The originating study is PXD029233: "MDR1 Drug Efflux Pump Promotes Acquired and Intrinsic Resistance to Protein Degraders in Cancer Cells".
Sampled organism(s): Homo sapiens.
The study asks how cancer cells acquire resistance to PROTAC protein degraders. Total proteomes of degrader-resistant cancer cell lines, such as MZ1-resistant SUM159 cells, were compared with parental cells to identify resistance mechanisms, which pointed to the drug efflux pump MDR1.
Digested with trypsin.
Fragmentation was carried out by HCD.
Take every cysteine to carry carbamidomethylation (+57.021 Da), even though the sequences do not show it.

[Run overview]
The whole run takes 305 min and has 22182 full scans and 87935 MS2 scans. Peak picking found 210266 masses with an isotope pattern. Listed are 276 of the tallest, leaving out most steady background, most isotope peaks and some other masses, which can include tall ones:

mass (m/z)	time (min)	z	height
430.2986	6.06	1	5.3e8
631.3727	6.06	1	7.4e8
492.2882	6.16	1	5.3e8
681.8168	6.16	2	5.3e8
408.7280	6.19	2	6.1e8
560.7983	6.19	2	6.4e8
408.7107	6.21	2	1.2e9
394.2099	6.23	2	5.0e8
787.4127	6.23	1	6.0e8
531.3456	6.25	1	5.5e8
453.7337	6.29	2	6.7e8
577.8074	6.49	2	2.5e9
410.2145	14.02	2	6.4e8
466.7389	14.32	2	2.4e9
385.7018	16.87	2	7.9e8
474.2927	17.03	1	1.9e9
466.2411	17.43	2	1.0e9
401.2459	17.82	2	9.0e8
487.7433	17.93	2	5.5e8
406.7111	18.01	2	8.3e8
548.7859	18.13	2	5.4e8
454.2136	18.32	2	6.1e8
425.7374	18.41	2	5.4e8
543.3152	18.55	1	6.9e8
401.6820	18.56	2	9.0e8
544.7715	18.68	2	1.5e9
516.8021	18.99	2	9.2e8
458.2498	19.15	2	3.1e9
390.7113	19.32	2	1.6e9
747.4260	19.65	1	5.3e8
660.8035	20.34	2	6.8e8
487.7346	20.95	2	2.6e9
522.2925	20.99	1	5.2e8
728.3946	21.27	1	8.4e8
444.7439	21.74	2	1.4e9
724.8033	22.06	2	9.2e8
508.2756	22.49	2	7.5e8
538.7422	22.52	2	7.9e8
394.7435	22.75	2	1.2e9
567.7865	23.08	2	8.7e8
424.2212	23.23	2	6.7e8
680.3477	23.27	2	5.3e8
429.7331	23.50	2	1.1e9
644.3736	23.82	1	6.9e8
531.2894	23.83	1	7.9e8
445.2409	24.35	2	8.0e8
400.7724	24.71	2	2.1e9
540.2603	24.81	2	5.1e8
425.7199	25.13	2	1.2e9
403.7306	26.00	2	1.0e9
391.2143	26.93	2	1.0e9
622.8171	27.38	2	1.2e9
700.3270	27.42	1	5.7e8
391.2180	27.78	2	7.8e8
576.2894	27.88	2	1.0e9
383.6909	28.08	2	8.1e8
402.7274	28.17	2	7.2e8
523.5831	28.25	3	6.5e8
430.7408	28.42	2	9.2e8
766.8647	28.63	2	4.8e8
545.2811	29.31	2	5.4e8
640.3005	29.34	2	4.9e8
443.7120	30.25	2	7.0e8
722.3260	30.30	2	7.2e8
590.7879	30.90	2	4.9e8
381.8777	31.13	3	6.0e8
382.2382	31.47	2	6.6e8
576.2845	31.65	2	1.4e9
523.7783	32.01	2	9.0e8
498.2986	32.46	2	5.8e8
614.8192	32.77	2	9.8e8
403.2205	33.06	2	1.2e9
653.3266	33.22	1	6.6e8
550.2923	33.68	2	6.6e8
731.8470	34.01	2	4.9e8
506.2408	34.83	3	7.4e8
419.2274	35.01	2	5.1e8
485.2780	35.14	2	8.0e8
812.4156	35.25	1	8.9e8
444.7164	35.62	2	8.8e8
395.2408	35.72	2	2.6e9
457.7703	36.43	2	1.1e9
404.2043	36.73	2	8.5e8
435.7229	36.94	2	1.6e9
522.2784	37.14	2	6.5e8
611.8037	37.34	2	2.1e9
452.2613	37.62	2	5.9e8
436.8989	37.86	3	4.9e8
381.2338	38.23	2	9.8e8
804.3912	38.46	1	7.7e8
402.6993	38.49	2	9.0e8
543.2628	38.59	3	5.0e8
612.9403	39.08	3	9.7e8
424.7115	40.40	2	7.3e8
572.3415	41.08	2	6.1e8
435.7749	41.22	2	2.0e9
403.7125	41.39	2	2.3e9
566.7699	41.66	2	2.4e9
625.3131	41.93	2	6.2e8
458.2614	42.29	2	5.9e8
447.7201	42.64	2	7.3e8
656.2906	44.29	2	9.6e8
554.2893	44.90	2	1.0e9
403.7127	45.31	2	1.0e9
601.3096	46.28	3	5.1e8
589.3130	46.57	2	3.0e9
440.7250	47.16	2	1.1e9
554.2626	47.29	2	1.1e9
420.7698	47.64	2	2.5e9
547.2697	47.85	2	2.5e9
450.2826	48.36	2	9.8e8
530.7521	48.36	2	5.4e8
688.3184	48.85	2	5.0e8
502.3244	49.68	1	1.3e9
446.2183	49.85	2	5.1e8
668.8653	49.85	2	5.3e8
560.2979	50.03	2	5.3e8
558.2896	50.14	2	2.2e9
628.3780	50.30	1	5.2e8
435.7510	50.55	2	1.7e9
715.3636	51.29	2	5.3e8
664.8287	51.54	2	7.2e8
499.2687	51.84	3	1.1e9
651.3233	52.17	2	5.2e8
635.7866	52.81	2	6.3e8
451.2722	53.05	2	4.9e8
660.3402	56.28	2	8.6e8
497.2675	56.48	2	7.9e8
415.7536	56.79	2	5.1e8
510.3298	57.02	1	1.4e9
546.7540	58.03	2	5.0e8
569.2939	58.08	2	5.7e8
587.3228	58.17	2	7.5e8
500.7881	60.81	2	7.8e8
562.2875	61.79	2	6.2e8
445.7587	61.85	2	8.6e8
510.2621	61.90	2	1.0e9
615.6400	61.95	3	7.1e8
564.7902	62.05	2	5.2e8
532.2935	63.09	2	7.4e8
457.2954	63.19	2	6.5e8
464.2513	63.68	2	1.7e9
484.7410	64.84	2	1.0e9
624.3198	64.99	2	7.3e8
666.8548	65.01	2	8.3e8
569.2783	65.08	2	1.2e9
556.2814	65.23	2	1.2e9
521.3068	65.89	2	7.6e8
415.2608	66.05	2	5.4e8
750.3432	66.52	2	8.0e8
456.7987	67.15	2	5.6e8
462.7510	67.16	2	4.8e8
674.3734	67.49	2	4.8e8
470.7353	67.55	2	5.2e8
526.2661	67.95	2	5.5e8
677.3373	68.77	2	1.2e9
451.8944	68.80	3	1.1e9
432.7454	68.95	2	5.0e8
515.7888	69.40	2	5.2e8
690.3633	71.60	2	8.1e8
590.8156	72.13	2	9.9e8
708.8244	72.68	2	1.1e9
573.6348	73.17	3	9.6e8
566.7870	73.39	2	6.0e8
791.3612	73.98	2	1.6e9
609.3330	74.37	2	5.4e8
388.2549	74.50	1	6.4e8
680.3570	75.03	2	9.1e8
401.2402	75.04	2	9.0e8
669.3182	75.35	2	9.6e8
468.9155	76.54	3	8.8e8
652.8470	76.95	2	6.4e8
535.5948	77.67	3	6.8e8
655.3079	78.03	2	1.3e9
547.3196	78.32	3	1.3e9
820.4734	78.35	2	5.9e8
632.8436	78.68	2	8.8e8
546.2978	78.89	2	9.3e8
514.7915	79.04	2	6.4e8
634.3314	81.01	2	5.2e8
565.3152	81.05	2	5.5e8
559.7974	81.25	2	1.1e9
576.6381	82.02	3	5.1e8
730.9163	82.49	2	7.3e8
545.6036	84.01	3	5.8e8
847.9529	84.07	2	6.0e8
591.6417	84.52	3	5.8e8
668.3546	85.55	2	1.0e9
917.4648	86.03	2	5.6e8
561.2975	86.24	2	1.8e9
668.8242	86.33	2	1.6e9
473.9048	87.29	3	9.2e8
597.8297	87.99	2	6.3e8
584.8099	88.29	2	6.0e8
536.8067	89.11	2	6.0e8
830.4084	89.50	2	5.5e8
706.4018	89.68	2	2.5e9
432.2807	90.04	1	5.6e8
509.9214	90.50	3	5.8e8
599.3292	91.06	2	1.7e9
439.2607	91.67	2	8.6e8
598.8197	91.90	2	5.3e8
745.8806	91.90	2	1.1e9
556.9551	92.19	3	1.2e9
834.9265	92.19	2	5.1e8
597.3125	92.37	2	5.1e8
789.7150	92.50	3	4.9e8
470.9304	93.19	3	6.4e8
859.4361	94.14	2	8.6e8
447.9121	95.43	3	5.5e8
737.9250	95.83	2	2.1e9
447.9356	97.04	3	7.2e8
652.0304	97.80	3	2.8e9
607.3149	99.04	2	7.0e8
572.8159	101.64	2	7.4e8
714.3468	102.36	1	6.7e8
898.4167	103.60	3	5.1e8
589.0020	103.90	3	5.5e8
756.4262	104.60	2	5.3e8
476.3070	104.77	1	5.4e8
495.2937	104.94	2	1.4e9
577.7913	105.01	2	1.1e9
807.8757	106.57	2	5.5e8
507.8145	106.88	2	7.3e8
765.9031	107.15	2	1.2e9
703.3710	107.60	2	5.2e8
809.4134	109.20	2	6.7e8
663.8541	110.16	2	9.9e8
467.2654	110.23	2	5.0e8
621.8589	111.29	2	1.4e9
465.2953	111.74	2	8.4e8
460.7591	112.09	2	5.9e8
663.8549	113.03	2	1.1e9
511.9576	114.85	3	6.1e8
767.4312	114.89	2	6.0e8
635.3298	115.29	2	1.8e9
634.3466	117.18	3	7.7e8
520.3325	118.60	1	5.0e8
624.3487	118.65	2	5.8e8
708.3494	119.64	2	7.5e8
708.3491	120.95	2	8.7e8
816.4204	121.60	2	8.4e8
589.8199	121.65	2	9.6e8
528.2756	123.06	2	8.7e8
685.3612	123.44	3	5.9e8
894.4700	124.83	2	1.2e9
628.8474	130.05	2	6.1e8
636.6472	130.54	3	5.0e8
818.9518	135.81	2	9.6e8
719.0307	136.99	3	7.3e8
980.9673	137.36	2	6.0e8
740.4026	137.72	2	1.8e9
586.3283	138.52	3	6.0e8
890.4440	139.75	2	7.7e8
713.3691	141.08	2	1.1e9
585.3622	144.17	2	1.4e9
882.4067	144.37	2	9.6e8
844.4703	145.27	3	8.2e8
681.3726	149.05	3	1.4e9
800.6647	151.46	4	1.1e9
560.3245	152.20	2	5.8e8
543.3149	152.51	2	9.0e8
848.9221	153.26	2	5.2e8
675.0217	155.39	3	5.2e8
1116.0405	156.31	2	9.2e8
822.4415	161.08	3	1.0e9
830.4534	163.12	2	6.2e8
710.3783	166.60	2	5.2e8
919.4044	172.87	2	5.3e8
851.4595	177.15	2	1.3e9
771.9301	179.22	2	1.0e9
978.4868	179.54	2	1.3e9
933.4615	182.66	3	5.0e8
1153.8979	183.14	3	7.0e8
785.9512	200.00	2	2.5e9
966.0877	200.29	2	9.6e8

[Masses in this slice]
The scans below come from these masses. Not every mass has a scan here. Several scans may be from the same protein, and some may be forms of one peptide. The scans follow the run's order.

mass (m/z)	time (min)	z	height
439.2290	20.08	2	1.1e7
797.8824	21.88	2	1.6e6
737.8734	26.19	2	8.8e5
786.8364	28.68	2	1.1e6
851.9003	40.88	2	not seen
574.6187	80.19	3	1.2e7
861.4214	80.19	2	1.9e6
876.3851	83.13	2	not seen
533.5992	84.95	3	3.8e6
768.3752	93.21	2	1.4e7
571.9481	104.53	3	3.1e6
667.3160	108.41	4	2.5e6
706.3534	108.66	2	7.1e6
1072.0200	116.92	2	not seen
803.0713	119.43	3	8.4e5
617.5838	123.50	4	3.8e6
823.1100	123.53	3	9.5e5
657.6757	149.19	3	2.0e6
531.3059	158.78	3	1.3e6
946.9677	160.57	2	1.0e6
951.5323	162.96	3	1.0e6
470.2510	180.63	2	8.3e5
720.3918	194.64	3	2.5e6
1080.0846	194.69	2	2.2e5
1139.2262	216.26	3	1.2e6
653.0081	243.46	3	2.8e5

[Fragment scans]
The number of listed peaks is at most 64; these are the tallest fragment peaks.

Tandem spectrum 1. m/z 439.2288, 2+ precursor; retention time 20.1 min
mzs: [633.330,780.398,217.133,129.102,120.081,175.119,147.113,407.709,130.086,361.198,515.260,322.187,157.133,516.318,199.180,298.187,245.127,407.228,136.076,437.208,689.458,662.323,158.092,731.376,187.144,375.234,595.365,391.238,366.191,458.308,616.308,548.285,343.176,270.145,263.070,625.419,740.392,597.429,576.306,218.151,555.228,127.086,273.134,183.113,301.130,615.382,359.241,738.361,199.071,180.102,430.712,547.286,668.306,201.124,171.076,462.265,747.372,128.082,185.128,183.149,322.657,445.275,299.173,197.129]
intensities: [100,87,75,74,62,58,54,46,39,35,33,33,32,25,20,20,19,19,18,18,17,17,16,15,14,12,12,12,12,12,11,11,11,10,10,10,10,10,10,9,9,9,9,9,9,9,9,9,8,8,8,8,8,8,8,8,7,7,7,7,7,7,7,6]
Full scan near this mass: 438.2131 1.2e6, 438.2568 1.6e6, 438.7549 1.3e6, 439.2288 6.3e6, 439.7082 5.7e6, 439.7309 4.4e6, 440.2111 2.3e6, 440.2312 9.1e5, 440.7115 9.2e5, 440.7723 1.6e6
Identified fragments: y1-18 at 129.102, y1 at 147.113, y1-17 at 130.086, y5 at 516.318, precursor-64^2 at 407.228, b2 at 263.070, y2 at 218.151, y6 at 615.382, b2-64 at 199.071, precursor-17^2 at 430.712, y2-17 at 201.124, y4 at 445.275
Shortlist:
1) M[Oxidation]DVANLAK	0.90
Source protein: Rac GTPase-activating protein 1 (RACGAP1, Q9H0H5)
Further peaks fit a co-eluting peptide: PFGNSISR [z=2] - y1 at 175.119, b2 at 245.127, y3 at 375.234, y4 at 462.265, y5 at 576.306, b6 at 616.308, y6 at 633.330, y7 at 780.398

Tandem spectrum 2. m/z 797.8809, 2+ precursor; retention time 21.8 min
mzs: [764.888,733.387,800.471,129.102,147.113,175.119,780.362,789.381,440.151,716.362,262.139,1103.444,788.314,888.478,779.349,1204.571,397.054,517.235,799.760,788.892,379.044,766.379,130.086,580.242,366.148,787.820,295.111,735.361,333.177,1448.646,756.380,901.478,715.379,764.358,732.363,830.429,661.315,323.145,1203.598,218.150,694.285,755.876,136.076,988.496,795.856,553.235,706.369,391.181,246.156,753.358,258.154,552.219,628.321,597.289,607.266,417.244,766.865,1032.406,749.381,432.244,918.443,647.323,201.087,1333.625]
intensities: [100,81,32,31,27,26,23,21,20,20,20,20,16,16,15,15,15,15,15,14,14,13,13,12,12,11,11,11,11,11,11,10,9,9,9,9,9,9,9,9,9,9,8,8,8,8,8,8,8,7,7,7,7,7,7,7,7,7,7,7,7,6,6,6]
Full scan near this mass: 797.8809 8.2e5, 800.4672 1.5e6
Identified fragments: y1-18 at 129.102, y1 at 147.113, precursor-17^2 at 789.381, y2 at 262.139, b12 at 1204.571, b5 at 517.235, precursor-18^2 at 788.892, y1-17 at 130.086, b14 at 1448.646, b9 at 901.478, b8 at 830.429, y6 at 694.285, b10 at 988.496, y3 at 391.181, y11^2 at 597.289, y5 at 607.266, b13 at 1333.625
Shortlist:
1) RASSDLSIASSEEDK	0.99
Source protein: STE20-like serine/threonine-protein kinase (SLK, Q9H2G2)

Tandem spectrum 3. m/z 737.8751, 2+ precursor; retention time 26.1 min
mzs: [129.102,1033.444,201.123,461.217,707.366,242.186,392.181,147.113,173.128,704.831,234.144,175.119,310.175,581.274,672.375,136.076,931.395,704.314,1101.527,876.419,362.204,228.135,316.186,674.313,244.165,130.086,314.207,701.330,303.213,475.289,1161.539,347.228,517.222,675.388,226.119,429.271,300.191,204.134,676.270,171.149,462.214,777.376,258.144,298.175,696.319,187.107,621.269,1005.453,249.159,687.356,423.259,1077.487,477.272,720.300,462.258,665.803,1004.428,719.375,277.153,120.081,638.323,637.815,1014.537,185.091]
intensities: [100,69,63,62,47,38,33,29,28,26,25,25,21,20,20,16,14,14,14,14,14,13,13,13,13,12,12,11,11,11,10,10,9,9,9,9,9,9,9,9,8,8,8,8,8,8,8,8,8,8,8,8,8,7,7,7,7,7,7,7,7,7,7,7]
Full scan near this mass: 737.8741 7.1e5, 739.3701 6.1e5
Identified fragments: y1-18 at 129.102, y9 at 1033.444, b2 at 201.123, y4 at 461.217, y1 at 147.113, a2 at 173.128, y10^2 at 581.274, y1-17 at 130.086, b3 at 314.207, y10 at 1161.539, y9^2 at 517.222, y2 at 204.134, y2-17 at 187.107, y12^2 at 687.356, y11^2 at 637.815, b9 at 1014.537
Shortlist:
1) TVIKPESCVPCGK	0.99
Source protein: Rac GTPase-activating protein 1 (RACGAP1, Q9H0H5)

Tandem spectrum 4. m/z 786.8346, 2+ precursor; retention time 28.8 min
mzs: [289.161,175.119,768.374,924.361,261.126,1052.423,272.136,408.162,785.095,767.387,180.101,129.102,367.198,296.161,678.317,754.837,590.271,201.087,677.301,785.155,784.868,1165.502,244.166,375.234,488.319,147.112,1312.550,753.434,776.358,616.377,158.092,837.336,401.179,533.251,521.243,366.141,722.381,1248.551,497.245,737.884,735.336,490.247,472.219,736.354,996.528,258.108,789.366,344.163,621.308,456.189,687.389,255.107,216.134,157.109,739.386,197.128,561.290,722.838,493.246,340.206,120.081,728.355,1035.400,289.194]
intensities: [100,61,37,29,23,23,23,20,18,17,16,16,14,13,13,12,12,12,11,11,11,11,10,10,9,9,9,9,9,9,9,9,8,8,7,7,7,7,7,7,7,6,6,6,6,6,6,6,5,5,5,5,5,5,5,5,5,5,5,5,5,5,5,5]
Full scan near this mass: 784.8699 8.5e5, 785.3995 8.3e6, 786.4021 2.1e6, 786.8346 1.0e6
Identified fragments: y1 at 175.119, y8 at 924.361, b2 at 261.126, y9 at 1052.423, b3 at 408.162, precursor-64^2 at 754.837, y5 at 590.271, y6 at 677.301, y10 at 1165.502, y11 at 1312.550, y1-17 at 158.092, y7 at 837.336, y4 at 533.251, b4 at 521.243, y11-64 at 1248.551, b3-64 at 344.163, y1-18 at 157.109, b2-64 at 197.128, y9-17 at 1035.400
Shortlist:
1) LM[Oxidation]M[Oxidation]LQSCSGPTCR	0.99
Source protein: N-acetylglucosamine-6-sulfatase (GNS, P15586)

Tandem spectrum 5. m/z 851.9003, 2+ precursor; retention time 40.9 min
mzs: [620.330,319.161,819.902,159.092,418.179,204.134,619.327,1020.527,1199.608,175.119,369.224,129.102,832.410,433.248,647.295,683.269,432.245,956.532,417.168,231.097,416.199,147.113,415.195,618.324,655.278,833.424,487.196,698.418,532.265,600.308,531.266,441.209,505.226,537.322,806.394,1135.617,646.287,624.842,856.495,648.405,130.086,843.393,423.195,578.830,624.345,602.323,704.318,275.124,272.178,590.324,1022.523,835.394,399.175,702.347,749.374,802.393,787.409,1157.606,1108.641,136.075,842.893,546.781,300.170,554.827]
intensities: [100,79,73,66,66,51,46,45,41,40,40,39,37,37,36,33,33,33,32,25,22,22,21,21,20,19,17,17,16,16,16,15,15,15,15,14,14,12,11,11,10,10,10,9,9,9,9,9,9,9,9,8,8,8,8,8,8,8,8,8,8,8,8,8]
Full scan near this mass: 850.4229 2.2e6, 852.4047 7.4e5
Identified fragments: precursor-64^2 at 819.902, y9 at 1020.527, y1 at 175.119, b7 at 683.269, y9-64 at 956.532, a7 at 655.278, precursor-17^2 at 843.393, y6-17 at 702.347, y10 at 1157.606, precursor-18^2 at 842.893
Shortlist:
1) SGEGSQHPFGAM[Oxidation]NIVR	0.60
Source protein: Protein Hikeshi (HIKESHI, Q53FT3), if the peptide is right

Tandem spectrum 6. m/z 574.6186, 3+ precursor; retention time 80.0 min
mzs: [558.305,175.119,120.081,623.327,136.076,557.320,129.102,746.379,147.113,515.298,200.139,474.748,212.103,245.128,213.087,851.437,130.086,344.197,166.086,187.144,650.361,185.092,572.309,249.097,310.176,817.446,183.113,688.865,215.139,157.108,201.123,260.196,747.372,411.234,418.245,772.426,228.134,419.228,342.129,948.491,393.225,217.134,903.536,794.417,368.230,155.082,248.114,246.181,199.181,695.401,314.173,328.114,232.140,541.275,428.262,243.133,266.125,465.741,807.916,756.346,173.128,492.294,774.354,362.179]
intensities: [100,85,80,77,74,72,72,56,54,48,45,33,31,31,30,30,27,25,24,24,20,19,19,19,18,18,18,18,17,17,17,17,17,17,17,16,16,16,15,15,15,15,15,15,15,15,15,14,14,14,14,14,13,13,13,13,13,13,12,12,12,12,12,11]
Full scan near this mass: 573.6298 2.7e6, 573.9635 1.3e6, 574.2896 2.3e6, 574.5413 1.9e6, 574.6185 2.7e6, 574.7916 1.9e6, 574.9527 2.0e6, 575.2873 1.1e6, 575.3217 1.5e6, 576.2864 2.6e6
Identified fragments: y1 at 175.119, imm. F at 120.081, imm. Y at 136.076, y10^2 at 474.748, int(PGG) at 212.103, y9 at 851.437, y6 at 650.361, b2-17 at 249.097, y1-18 at 157.108, int(TVFA) at 419.228, y10 at 948.491, y3 at 393.225, y8 at 794.417, b2-18 at 248.114, b2 at 266.125, y10-18^2 at 465.741, b6-18 at 756.346, y4 at 492.294, b6 at 774.354
Shortlist:
1) QHPYTFPGGSGTVFAR	0.99
Source protein: Polypeptide N-acetylgalactosaminyltransferase 2 (GALNT2, Q10471)

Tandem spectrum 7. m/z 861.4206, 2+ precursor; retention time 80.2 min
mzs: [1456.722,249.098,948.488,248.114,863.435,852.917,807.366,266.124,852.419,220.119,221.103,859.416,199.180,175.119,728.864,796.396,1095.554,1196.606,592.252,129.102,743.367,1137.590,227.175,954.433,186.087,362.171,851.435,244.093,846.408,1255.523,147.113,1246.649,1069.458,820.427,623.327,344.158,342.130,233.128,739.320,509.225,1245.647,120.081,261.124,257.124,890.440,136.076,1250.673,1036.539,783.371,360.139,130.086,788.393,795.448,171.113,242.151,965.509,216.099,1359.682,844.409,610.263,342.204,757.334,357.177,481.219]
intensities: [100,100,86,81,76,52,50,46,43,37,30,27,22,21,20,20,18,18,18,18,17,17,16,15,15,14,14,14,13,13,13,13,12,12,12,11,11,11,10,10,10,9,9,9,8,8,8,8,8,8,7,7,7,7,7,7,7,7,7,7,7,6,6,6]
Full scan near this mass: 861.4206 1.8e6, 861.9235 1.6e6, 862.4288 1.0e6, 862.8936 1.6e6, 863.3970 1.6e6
Same neutral mass as scan 6, at another charge and at about the same time. The peaks in common include that scan's b2, y1, y9 and y10.
Identified fragments: y14 at 1456.722, b2-17 at 249.098, y10 at 948.488, b2-18 at 248.114, precursor-17^2 at 852.917, b2 at 266.124, precursor-18^2 at 852.419, y1 at 175.119, y14^2 at 728.864, y11 at 1095.554, y12 at 1196.606, int(PYT) at 362.171, y9 at 851.435, int(PYT-18) at 344.158, int(PY-28) at 233.128, imm. F at 120.081, int(PY) at 261.124, imm. Y at 136.076, y15-18^2 at 788.393, b5-17 at 610.263, b6-17 at 757.334
Shortlist:
1) QHPYTFPGGSGTVFAR	0.90
Source protein: Polypeptide N-acetylgalactosaminyltransferase 2 (GALNT2, Q10471)

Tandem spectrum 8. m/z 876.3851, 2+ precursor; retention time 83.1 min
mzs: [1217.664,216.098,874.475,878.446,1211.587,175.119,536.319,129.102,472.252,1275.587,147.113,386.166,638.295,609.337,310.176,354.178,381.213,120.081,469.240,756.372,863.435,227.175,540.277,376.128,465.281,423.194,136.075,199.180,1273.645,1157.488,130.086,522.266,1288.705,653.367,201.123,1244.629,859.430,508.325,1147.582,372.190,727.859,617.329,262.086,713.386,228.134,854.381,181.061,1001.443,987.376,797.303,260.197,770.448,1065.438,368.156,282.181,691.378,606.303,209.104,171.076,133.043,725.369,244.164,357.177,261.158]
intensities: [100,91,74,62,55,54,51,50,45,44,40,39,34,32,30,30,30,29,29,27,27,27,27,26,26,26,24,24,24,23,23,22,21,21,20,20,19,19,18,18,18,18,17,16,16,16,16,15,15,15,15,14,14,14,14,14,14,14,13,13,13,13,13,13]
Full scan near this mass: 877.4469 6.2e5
Identified fragments: b2 at 216.098, y10-64 at 1211.587, y1 at 175.119, y10 at 1275.587, y10^2 at 638.295, imm. F at 120.081, b3 at 376.128, imm. Y at 136.075, y4-64 at 522.266, y7-64 at 854.381, y8-64 at 1001.443, imm. C(cam) at 133.043
Shortlist:
1) SQCTPLFM[Oxidation]NAYTM[Oxidation]R	0.90
Source protein: Methylthioribulose-1-phosphate dehydratase (APIP, Q96GX9)

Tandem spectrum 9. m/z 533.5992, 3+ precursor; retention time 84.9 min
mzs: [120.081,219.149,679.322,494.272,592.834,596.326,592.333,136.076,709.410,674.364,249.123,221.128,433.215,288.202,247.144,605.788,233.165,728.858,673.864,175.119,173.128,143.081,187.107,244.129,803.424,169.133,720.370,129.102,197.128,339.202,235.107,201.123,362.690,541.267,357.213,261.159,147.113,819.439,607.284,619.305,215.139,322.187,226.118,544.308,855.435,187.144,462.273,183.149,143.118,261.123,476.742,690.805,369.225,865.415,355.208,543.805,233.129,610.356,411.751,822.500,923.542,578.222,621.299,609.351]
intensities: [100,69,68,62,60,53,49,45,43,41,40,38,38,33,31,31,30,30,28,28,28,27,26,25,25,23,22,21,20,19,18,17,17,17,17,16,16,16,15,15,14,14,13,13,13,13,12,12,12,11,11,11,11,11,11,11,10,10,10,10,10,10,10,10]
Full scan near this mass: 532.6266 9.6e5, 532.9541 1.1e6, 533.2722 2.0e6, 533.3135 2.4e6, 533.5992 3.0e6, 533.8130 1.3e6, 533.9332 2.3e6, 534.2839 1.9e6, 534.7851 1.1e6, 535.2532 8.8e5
Identified fragments: imm. F at 120.081, y10^2 at 679.322, imm. Y at 136.076, y9^2 at 605.788, y11^2 at 728.858, y1 at 175.119, b2 at 143.081, y5^2 at 362.690, y8^2 at 541.267, y7^2 at 476.742
Shortlist:
1) AAVFEEIDTYERR	0.99
Source protein: Enhancer of mRNA-decapping protein 3 (EDC3, Q96F86)

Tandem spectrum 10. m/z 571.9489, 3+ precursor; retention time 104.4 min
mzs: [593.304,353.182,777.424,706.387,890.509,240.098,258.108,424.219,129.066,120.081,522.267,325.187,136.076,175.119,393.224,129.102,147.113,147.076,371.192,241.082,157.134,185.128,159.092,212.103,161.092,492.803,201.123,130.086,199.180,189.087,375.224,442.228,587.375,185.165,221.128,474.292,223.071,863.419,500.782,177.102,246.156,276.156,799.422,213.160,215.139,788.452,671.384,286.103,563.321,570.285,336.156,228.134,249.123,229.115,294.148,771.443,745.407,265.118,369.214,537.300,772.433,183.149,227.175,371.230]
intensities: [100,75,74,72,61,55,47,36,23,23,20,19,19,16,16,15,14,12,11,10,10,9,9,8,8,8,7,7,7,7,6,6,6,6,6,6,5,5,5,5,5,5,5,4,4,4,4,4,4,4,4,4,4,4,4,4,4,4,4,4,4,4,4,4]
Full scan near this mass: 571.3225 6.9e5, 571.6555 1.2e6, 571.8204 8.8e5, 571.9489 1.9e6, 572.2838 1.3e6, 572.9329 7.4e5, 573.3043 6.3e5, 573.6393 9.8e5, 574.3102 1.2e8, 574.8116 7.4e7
Identified fragments: imm. F at 120.081, y1 at 175.119, a2 at 161.092, b2 at 189.087, y7 at 863.419, y5-18^2 at 276.156, y7-64 at 799.422, b3-18 at 286.103
Shortlist:
1) TSDSTFLVFM[Oxidation]SHGIR	0.60
Source protein: Caspase-1 (CASP1, P29466), if the peptide is right
Further peaks fit a co-eluting peptide: KLEPISNDDLLVVEK [z=3] - y1 at 147.113, b3 at 371.230, y3 at 375.224, y4 at 474.292, y5 at 587.375

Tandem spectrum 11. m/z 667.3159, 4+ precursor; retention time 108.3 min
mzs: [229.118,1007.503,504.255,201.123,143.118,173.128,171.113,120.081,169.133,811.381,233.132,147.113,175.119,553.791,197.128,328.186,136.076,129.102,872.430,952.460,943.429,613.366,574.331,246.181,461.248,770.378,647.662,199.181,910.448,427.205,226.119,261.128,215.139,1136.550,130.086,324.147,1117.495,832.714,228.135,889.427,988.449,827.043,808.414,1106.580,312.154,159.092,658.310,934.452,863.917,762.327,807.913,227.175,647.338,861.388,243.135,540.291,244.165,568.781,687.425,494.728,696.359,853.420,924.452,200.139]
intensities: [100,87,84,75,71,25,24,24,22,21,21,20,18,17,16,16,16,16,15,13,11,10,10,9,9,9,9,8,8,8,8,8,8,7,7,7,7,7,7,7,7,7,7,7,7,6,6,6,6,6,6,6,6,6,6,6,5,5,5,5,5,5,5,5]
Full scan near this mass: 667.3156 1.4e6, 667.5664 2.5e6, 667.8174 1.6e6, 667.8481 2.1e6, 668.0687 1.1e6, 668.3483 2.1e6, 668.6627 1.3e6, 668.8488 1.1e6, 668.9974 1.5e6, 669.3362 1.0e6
Identified fragments: a2 at 143.118, b2 at 171.113, y1 at 175.119, y6 at 770.378, y3 at 427.205, y9 at 1117.495, y21^3 at 832.714, y8 at 988.449, y4 at 540.291, y8^2 at 494.728, y7-64 at 853.420, y8-64 at 924.452
Shortlist:
1) AVEDINEHITDAQLEAM[Oxidation]TELHDR	0.90
Source protein: STE20-like serine/threonine-protein kinase (SLK, Q9H2G2)

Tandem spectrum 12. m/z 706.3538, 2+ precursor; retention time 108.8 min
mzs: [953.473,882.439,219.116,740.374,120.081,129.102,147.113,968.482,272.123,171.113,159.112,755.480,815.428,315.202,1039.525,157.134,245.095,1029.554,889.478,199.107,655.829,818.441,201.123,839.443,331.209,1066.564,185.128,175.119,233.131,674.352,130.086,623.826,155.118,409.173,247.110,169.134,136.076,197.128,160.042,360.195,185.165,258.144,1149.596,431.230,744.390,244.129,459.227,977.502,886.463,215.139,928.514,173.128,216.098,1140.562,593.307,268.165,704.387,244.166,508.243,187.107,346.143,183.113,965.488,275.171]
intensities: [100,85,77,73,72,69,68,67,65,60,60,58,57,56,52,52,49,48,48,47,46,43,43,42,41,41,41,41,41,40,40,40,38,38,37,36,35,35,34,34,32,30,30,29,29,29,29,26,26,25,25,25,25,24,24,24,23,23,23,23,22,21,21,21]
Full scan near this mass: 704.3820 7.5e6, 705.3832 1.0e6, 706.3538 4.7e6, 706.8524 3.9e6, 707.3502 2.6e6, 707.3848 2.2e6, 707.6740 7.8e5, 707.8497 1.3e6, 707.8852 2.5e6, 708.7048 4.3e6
Identified fragments: y9 at 953.473, y8 at 882.439, imm. F at 120.081, y1-18 at 129.102, y1 at 147.113, a2 at 171.113, y9-64 at 889.478, b2 at 199.107, y12^2 at 655.829, y8-64 at 818.441, y10 at 1066.564, precursor-64^2 at 674.352, y1-17 at 130.086, y12-64^2 at 623.826, y3 at 409.173, y11-64 at 1149.596, a4 at 431.230, y2-18 at 244.129, b4 at 459.227, y4 at 508.243, b3 at 346.143
Shortlist:
1) TPM[Oxidation]IAGGLFVM[Oxidation]DK	0.99
Source protein: Polypeptide N-acetylgalactosaminyltransferase 2 (GALNT2, Q10471)
Further peaks fit a co-eluting peptide: ASNTAEVFFDGVR [z=2] - y1 at 175.119, y3 at 331.209, y5 at 593.307, y6 at 740.374, y7 at 839.443, y8 at 968.482, y9 at 1039.525, y10 at 1140.562

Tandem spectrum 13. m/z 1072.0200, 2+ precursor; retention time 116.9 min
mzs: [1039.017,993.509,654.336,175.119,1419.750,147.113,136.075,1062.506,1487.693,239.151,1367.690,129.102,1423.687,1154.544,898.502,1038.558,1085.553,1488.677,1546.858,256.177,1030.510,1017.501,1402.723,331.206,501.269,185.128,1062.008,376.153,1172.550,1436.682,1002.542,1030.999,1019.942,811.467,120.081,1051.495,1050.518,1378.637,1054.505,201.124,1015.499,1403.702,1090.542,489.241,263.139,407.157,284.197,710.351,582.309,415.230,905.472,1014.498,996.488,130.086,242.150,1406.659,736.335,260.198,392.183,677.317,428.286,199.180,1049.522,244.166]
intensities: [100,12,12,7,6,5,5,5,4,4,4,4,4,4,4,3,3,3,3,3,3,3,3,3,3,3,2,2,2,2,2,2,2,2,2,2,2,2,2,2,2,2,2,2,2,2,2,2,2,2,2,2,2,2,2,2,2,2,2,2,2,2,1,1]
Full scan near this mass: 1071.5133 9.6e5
Identified fragments: precursor-64^2 at 1039.017, b5 at 654.336, y1 at 175.119, imm. Y at 136.075, precursor-17^2 at 1062.506, y13 at 1487.693, b2-17 at 239.151, b9-18 at 1154.544, b2 at 256.177, precursor-18^2 at 1062.008, b9 at 1172.550, imm. F at 120.081, b11 at 1406.659
Shortlist:
1) VRWPDFNQEAYVGGTM[Oxidation]VR selected as M+2	0.80
Source protein: Polypeptide N-acetylgalactosaminyltransferase 2 (GALNT2, Q10471), if the peptide is right

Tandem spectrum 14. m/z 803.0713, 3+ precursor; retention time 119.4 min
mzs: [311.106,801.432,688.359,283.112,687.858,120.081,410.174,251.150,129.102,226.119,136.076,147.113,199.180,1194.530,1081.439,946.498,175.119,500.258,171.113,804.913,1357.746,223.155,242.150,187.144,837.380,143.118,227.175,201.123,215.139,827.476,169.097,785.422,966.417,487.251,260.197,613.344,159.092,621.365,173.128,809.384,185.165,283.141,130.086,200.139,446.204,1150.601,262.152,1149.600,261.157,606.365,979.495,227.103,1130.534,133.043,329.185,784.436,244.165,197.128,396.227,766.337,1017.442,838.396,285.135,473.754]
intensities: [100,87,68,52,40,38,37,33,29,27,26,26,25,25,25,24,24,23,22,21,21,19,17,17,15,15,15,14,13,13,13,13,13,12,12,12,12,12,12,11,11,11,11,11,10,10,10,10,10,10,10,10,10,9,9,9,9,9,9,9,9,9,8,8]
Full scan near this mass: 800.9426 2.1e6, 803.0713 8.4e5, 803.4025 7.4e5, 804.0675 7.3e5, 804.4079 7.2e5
Identified fragments: y1 at 175.119, y5 at 500.258, y8 at 827.476, y6 at 613.344, imm. C(cam) at 133.043, b9-17 at 1017.442
Shortlist:
1) RLEM[Oxidation]TGVCASQM[Oxidation]ALTLLGGPNR	0.60
Source protein: Enhancer of mRNA-decapping protein 3 (EDC3, Q96F86), if the peptide is right

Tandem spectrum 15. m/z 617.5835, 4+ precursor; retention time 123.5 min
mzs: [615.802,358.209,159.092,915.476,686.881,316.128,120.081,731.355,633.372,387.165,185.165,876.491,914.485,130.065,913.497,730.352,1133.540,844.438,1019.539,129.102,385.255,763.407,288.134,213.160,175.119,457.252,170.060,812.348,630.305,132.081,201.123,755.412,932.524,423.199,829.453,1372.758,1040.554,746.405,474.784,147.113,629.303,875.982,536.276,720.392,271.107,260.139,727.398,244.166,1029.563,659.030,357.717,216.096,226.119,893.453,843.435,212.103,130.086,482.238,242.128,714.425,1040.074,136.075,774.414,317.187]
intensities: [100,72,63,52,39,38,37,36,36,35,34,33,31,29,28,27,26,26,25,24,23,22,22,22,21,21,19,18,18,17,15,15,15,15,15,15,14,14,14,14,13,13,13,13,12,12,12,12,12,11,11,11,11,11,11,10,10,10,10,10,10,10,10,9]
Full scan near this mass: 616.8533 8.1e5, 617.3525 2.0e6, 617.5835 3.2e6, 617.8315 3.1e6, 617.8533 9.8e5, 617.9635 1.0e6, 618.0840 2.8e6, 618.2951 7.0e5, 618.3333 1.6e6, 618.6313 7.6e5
Identified fragments: imm. W at 159.092, y12^2 at 686.881, imm. F at 120.081, y3 at 385.255, b2 at 288.134, y1 at 175.119, y13^2 at 755.412, y16^2 at 932.524, y7 at 829.453, y12 at 1372.758, y13-18^2 at 746.405, y15^2 at 875.982, a2 at 260.139, y19^3 at 727.398, y9 at 1029.563, y6^2 at 357.717, y6 at 714.425, y18^2 at 1040.074
Shortlist:
1) WTTSQLLQHPFVTVDSNKPIR	0.99
Source protein: STE20-like serine/threonine-protein kinase (SLK, Q9H2G2)

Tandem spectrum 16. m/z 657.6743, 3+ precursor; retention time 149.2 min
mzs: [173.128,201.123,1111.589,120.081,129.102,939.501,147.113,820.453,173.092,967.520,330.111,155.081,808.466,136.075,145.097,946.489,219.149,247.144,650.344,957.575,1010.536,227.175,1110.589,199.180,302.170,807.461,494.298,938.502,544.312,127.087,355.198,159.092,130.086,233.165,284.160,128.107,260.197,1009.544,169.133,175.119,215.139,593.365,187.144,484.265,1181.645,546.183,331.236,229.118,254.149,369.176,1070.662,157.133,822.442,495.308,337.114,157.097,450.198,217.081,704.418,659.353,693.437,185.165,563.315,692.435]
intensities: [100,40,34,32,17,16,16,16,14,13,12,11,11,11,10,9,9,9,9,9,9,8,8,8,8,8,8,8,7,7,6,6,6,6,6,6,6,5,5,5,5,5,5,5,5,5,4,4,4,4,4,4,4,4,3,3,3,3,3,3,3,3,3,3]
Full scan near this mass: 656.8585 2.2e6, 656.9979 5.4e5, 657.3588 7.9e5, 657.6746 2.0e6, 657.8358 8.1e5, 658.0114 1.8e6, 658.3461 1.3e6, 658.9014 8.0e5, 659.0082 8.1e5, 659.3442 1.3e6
Identified fragments: imm. F at 120.081, y1-18 at 129.102, y1 at 147.113, y8 at 820.453, a2 at 173.092, y9 at 967.520, b3-18 at 330.111, y6 at 650.344, y1-17 at 130.086, y9^2 at 484.265, y11 at 1181.645, b5-18 at 546.183, y13^2 at 704.418, y5 at 563.315
Shortlist:
1) EAM[Oxidation]TDIITLFGLSSNSKK	0.90
Source protein: Carnitine O-palmitoyltransferase 1, liver isoform (CPT1A, P50416)

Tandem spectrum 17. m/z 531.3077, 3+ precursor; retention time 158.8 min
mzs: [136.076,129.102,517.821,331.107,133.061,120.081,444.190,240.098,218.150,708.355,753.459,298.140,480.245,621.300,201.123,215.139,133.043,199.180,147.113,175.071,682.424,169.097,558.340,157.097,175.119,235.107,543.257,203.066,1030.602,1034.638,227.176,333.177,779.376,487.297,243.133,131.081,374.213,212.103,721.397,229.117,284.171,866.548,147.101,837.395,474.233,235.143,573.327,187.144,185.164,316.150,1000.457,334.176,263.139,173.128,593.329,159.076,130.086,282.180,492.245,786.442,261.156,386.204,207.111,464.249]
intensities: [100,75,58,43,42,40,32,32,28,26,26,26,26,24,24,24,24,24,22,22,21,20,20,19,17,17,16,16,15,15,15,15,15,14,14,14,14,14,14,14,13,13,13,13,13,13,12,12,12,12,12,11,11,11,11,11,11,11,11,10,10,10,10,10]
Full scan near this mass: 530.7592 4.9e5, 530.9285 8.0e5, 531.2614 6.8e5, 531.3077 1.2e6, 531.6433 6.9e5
Identified fragments: y1-18 at 129.102, y10^2 at 517.821, b7-18 at 708.355, y7 at 753.459, b3-18 at 298.140, y1 at 147.113, a2 at 175.071, y6 at 682.424, b2 at 203.066, y10 at 1034.638, y2 at 284.171, y8 at 866.548, b3 at 316.150, y1-17 at 130.086, int(PAL) at 282.180
Shortlist:
1) DSLLEPALASVVIHK	0.99
Source protein: Fidgetin-like protein 1 (FIGNL1, Q6PIW4)
Further peaks fit a co-eluting peptide: GTAYVVYEDIFDAK [z=3] - b2 at 159.076, y2 at 218.150, y3 at 333.177, y4 at 480.245, b5 at 492.245, y5 at 593.329, y7 at 837.395, y8 at 1000.457

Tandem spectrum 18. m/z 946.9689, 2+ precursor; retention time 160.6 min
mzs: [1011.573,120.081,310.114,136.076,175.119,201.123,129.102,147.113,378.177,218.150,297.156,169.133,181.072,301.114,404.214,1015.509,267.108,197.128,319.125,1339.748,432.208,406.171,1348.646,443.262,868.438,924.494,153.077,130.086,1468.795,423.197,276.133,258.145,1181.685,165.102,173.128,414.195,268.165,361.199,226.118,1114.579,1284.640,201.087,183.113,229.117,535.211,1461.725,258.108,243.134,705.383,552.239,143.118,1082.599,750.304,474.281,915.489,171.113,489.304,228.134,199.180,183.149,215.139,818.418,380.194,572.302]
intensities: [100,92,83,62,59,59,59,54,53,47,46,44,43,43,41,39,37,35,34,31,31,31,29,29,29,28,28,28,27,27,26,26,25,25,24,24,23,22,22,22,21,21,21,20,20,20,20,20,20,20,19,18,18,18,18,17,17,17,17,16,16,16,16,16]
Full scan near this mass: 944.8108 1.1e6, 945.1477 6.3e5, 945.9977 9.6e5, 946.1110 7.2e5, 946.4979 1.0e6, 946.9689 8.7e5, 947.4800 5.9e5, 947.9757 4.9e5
Identified fragments: imm. F at 120.081, imm. Y at 136.076, y2-17 at 201.123, y1-18 at 129.102, y1 at 147.113, y2 at 218.150, b4-18 at 301.114, a5 at 404.214, y9 at 1015.509, b4 at 319.125, b5 at 432.208, y12 at 1348.646, y8 at 868.438, y1-17 at 130.086, int(SGI) at 258.145, b5-18 at 414.195, y10 at 1114.579, y12-64 at 1284.640, y13 at 1461.725, y7 at 705.383, y5 at 489.304
Shortlist:
1) SSSGILSM[Oxidation]VFYTDSAIAK	0.99
Source protein: Neuropilin-1 (NRP1, O14786)

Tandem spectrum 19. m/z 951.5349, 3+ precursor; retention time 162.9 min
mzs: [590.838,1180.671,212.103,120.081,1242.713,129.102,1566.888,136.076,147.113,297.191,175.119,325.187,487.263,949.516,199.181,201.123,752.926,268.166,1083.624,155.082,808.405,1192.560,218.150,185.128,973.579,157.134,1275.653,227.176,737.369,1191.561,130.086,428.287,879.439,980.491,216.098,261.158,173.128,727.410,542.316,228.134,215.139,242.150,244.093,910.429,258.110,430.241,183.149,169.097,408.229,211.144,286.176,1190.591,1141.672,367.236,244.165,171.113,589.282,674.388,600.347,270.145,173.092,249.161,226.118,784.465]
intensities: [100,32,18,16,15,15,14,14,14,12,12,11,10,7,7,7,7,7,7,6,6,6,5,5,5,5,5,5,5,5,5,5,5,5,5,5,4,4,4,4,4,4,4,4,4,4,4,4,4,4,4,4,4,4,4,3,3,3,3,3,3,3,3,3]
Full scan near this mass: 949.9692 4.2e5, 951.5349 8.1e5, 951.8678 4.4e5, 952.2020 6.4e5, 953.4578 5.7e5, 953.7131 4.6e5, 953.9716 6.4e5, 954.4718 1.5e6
Identified fragments: imm. F at 120.081, y1-18 at 129.102, y1 at 147.113, b3-18 at 268.166, b2-18 at 155.082, y1-17 at 130.086, y13^2 at 727.410, b3 at 286.176, y2 at 244.165, y3^2 at 171.113, b2 at 173.092
Shortlist:
1) ATIKEIVVWPM[Oxidation]LRPDIFTGLRGPPK selected as M+2	0.55
Source protein: Fidgetin-like protein 1 (FIGNL1, Q6PIW4), if the peptide is right

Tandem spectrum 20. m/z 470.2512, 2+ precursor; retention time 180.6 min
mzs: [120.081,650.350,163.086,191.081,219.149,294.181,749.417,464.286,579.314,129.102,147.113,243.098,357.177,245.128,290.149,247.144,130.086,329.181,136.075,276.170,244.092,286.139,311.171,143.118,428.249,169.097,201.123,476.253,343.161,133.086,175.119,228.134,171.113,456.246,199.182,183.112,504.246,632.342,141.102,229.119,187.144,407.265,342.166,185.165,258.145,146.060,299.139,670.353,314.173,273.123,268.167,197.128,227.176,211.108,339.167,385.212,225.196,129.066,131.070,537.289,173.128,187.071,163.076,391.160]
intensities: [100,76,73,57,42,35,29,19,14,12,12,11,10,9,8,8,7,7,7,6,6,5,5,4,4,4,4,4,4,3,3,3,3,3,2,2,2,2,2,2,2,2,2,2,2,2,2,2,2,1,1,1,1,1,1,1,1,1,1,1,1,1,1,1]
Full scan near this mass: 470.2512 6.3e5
Identified fragments: b6 at 650.350, b5 at 579.314, y2 at 290.149, b3 at 329.181, b3-18 at 311.171, y1 at 175.119, b6-18 at 632.342, y2-17 at 273.123
Shortlist:
1) NTLHIADR	0.30
2) GVGFGDIFK	0.25
The fragments do not clearly separate these candidates.
Source protein: WD repeat-containing and planar cell polarity effector protein fritz homolog (WDPCP, O95876), if the peptide is right

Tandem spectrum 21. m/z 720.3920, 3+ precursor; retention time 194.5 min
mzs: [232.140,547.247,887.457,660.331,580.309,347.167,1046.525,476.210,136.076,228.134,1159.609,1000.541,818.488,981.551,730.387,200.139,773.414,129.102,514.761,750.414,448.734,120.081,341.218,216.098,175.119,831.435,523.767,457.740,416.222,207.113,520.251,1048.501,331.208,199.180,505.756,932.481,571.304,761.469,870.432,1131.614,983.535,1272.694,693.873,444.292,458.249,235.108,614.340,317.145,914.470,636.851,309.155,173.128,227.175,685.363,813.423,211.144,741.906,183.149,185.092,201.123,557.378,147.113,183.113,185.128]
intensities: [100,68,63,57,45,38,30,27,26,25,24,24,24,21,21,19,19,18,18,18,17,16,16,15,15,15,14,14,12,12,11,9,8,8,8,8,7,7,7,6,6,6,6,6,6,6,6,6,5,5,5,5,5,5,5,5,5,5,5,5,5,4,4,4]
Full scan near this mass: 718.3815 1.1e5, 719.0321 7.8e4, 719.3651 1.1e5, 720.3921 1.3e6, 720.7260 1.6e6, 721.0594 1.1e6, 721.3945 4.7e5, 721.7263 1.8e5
Identified fragments: y7 at 887.457, b9^2 at 580.309, b8 at 1046.525, b2 at 228.134, b9 at 1159.609, y8 at 1000.541, a2 at 200.139, b8-18^2 at 514.761, imm. F at 120.081, b3 at 341.218, y1 at 175.119, b8^2 at 523.767, b9-18^2 at 571.304, y7-17 at 870.432, a9 at 1131.614, b10 at 1272.694, b10^2 at 636.851
Shortlist:
1) NIILRECFLLAELENRR	0.90
Source protein: Unconventional myosin-Ih (MYO1H, Q8N1T3)

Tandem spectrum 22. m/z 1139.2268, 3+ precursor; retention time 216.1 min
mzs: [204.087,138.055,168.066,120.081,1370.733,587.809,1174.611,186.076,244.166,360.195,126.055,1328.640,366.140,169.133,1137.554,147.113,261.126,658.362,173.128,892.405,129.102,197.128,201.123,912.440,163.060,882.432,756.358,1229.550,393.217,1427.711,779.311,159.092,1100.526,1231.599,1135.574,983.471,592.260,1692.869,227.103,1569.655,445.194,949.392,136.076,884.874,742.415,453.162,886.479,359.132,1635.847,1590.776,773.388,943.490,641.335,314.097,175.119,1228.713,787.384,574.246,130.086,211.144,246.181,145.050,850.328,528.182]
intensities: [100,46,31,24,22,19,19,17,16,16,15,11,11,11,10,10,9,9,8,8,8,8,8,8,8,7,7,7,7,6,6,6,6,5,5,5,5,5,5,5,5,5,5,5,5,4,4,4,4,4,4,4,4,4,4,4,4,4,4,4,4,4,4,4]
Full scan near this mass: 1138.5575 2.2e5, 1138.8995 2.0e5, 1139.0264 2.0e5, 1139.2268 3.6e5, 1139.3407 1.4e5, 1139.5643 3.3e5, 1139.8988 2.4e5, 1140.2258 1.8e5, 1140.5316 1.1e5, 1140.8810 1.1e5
Identified fragments: none made
Shortlist: unknown

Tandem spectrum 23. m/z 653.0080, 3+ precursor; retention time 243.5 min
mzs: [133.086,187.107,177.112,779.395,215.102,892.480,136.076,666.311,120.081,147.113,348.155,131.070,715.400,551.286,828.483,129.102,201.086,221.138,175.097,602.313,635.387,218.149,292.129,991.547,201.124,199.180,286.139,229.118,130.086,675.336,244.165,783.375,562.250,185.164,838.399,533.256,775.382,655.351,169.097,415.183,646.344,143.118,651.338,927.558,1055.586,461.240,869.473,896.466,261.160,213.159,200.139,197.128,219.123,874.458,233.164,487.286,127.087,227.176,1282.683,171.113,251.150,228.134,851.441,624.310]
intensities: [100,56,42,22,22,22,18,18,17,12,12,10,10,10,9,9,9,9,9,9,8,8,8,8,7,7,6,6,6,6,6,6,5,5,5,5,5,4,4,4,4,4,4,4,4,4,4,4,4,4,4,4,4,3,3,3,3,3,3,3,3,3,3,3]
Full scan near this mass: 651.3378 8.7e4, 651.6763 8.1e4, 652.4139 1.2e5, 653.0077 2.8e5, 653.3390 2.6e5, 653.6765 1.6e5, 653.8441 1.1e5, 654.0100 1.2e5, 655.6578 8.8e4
Identified fragments: a2 at 187.107, y7 at 779.395, b2 at 215.102, y8 at 892.480, imm. Y at 136.076, y6 at 666.311, imm. F at 120.081, y1 at 147.113, int(AEF) at 348.155, y7-64 at 715.400, y5 at 551.286, y8-64 at 828.483, y1-18 at 129.102, y6-64 at 602.313, y9 at 991.547, b3 at 286.139, y1-17 at 130.086, b6 at 675.336, b5 at 562.250, b7 at 838.399, b4 at 415.183, int(AEFL) at 461.240, y5-64 at 487.286
Shortlist:
1) DVAEFLYQVLIDSM[Oxidation]GLK	0.99
Source protein: Signal recognition particle receptor subunit beta (SRPRB, Q9Y5M8)

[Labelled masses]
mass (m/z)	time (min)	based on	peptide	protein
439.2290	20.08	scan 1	M[Oxidation]DVANLAK	RACGAP1
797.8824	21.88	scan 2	RASSDLSIASSEEDK	SLK
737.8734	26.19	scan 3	TVIKPESCVPCGK	RACGAP1
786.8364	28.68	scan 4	LM[Oxidation]M[Oxidation]LQSCSGPTCR	GNS
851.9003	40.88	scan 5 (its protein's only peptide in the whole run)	SGEGSQHPFGAM[Oxidation]NIVR (uncertain)	HIKESHI, if the peptide is right (rests on one peptide)
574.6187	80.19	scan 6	QHPYTFPGGSGTVFAR	GALNT2
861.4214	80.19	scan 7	QHPYTFPGGSGTVFAR	GALNT2
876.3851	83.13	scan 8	SQCTPLFM[Oxidation]NAYTM[Oxidation]R	APIP
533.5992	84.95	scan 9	AAVFEEIDTYERR	EDC3
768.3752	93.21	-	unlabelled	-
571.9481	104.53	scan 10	TSDSTFLVFM[Oxidation]SHGIR (uncertain)	CASP1, if the peptide is right
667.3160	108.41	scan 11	AVEDINEHITDAQLEAM[Oxidation]TELHDR	SLK
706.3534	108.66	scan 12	TPM[Oxidation]IAGGLFVM[Oxidation]DK	GALNT2
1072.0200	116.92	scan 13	VRWPDFNQEAYVGGTM[Oxidation]VR selected as M+2 (uncertain)	GALNT2, if the peptide is right
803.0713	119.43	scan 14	RLEM[Oxidation]TGVCASQM[Oxidation]ALTLLGGPNR (uncertain)	EDC3, if the peptide is right
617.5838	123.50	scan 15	WTTSQLLQHPFVTVDSNKPIR	SLK
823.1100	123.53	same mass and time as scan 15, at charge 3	WTTSQLLQHPFVTVDSNKPIR	SLK
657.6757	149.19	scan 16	EAM[Oxidation]TDIITLFGLSSNSKK	CPT1A
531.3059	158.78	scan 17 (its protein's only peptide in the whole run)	DSLLEPALASVVIHK	FIGNL1 (rests on one peptide)
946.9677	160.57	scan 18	SSSGILSM[Oxidation]VFYTDSAIAK	NRP1
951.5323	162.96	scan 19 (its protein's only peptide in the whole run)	ATIKEIVVWPM[Oxidation]LRPDIFTGLRGPPK selected as M+2 (uncertain)	FIGNL1, if the peptide is right (rests on one peptide)
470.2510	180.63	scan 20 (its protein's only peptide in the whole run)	NTLHIADR (only a guess)	WDPCP, if the peptide is right (rests on one peptide)
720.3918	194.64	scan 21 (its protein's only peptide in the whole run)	NIILRECFLLAELENRR	MYO1H (rests on one peptide)
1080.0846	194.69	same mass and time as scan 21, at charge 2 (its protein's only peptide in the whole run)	NIILRECFLLAELENRR	MYO1H (rests on one peptide)
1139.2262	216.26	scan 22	unlabelled	-
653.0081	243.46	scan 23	DVAEFLYQVLIDSM[Oxidation]GLK	SRPRB

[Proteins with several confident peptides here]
- Scans 1 and 3: 2 peptides of Rac GTPase-activating protein 1 (RACGAP1, Q9H0H5). These scans cover residues 293-305 and 491-498 of its 632 residues.
- Scans 2, 11 and 15: 3 peptides of STE20-like serine/threonine-protein kinase (SLK, Q9H2G2). These scans cover residues 281-301, 338-352 and 393-415 of its 1235 residues.
- Scans 6, 7 and 12: 2 peptides of Polypeptide N-acetylgalactosaminyltransferase 2 (GALNT2, Q10471). These scans cover residues 303-315 and 364-379 of its 571 residues. Scan 13 may belong here too.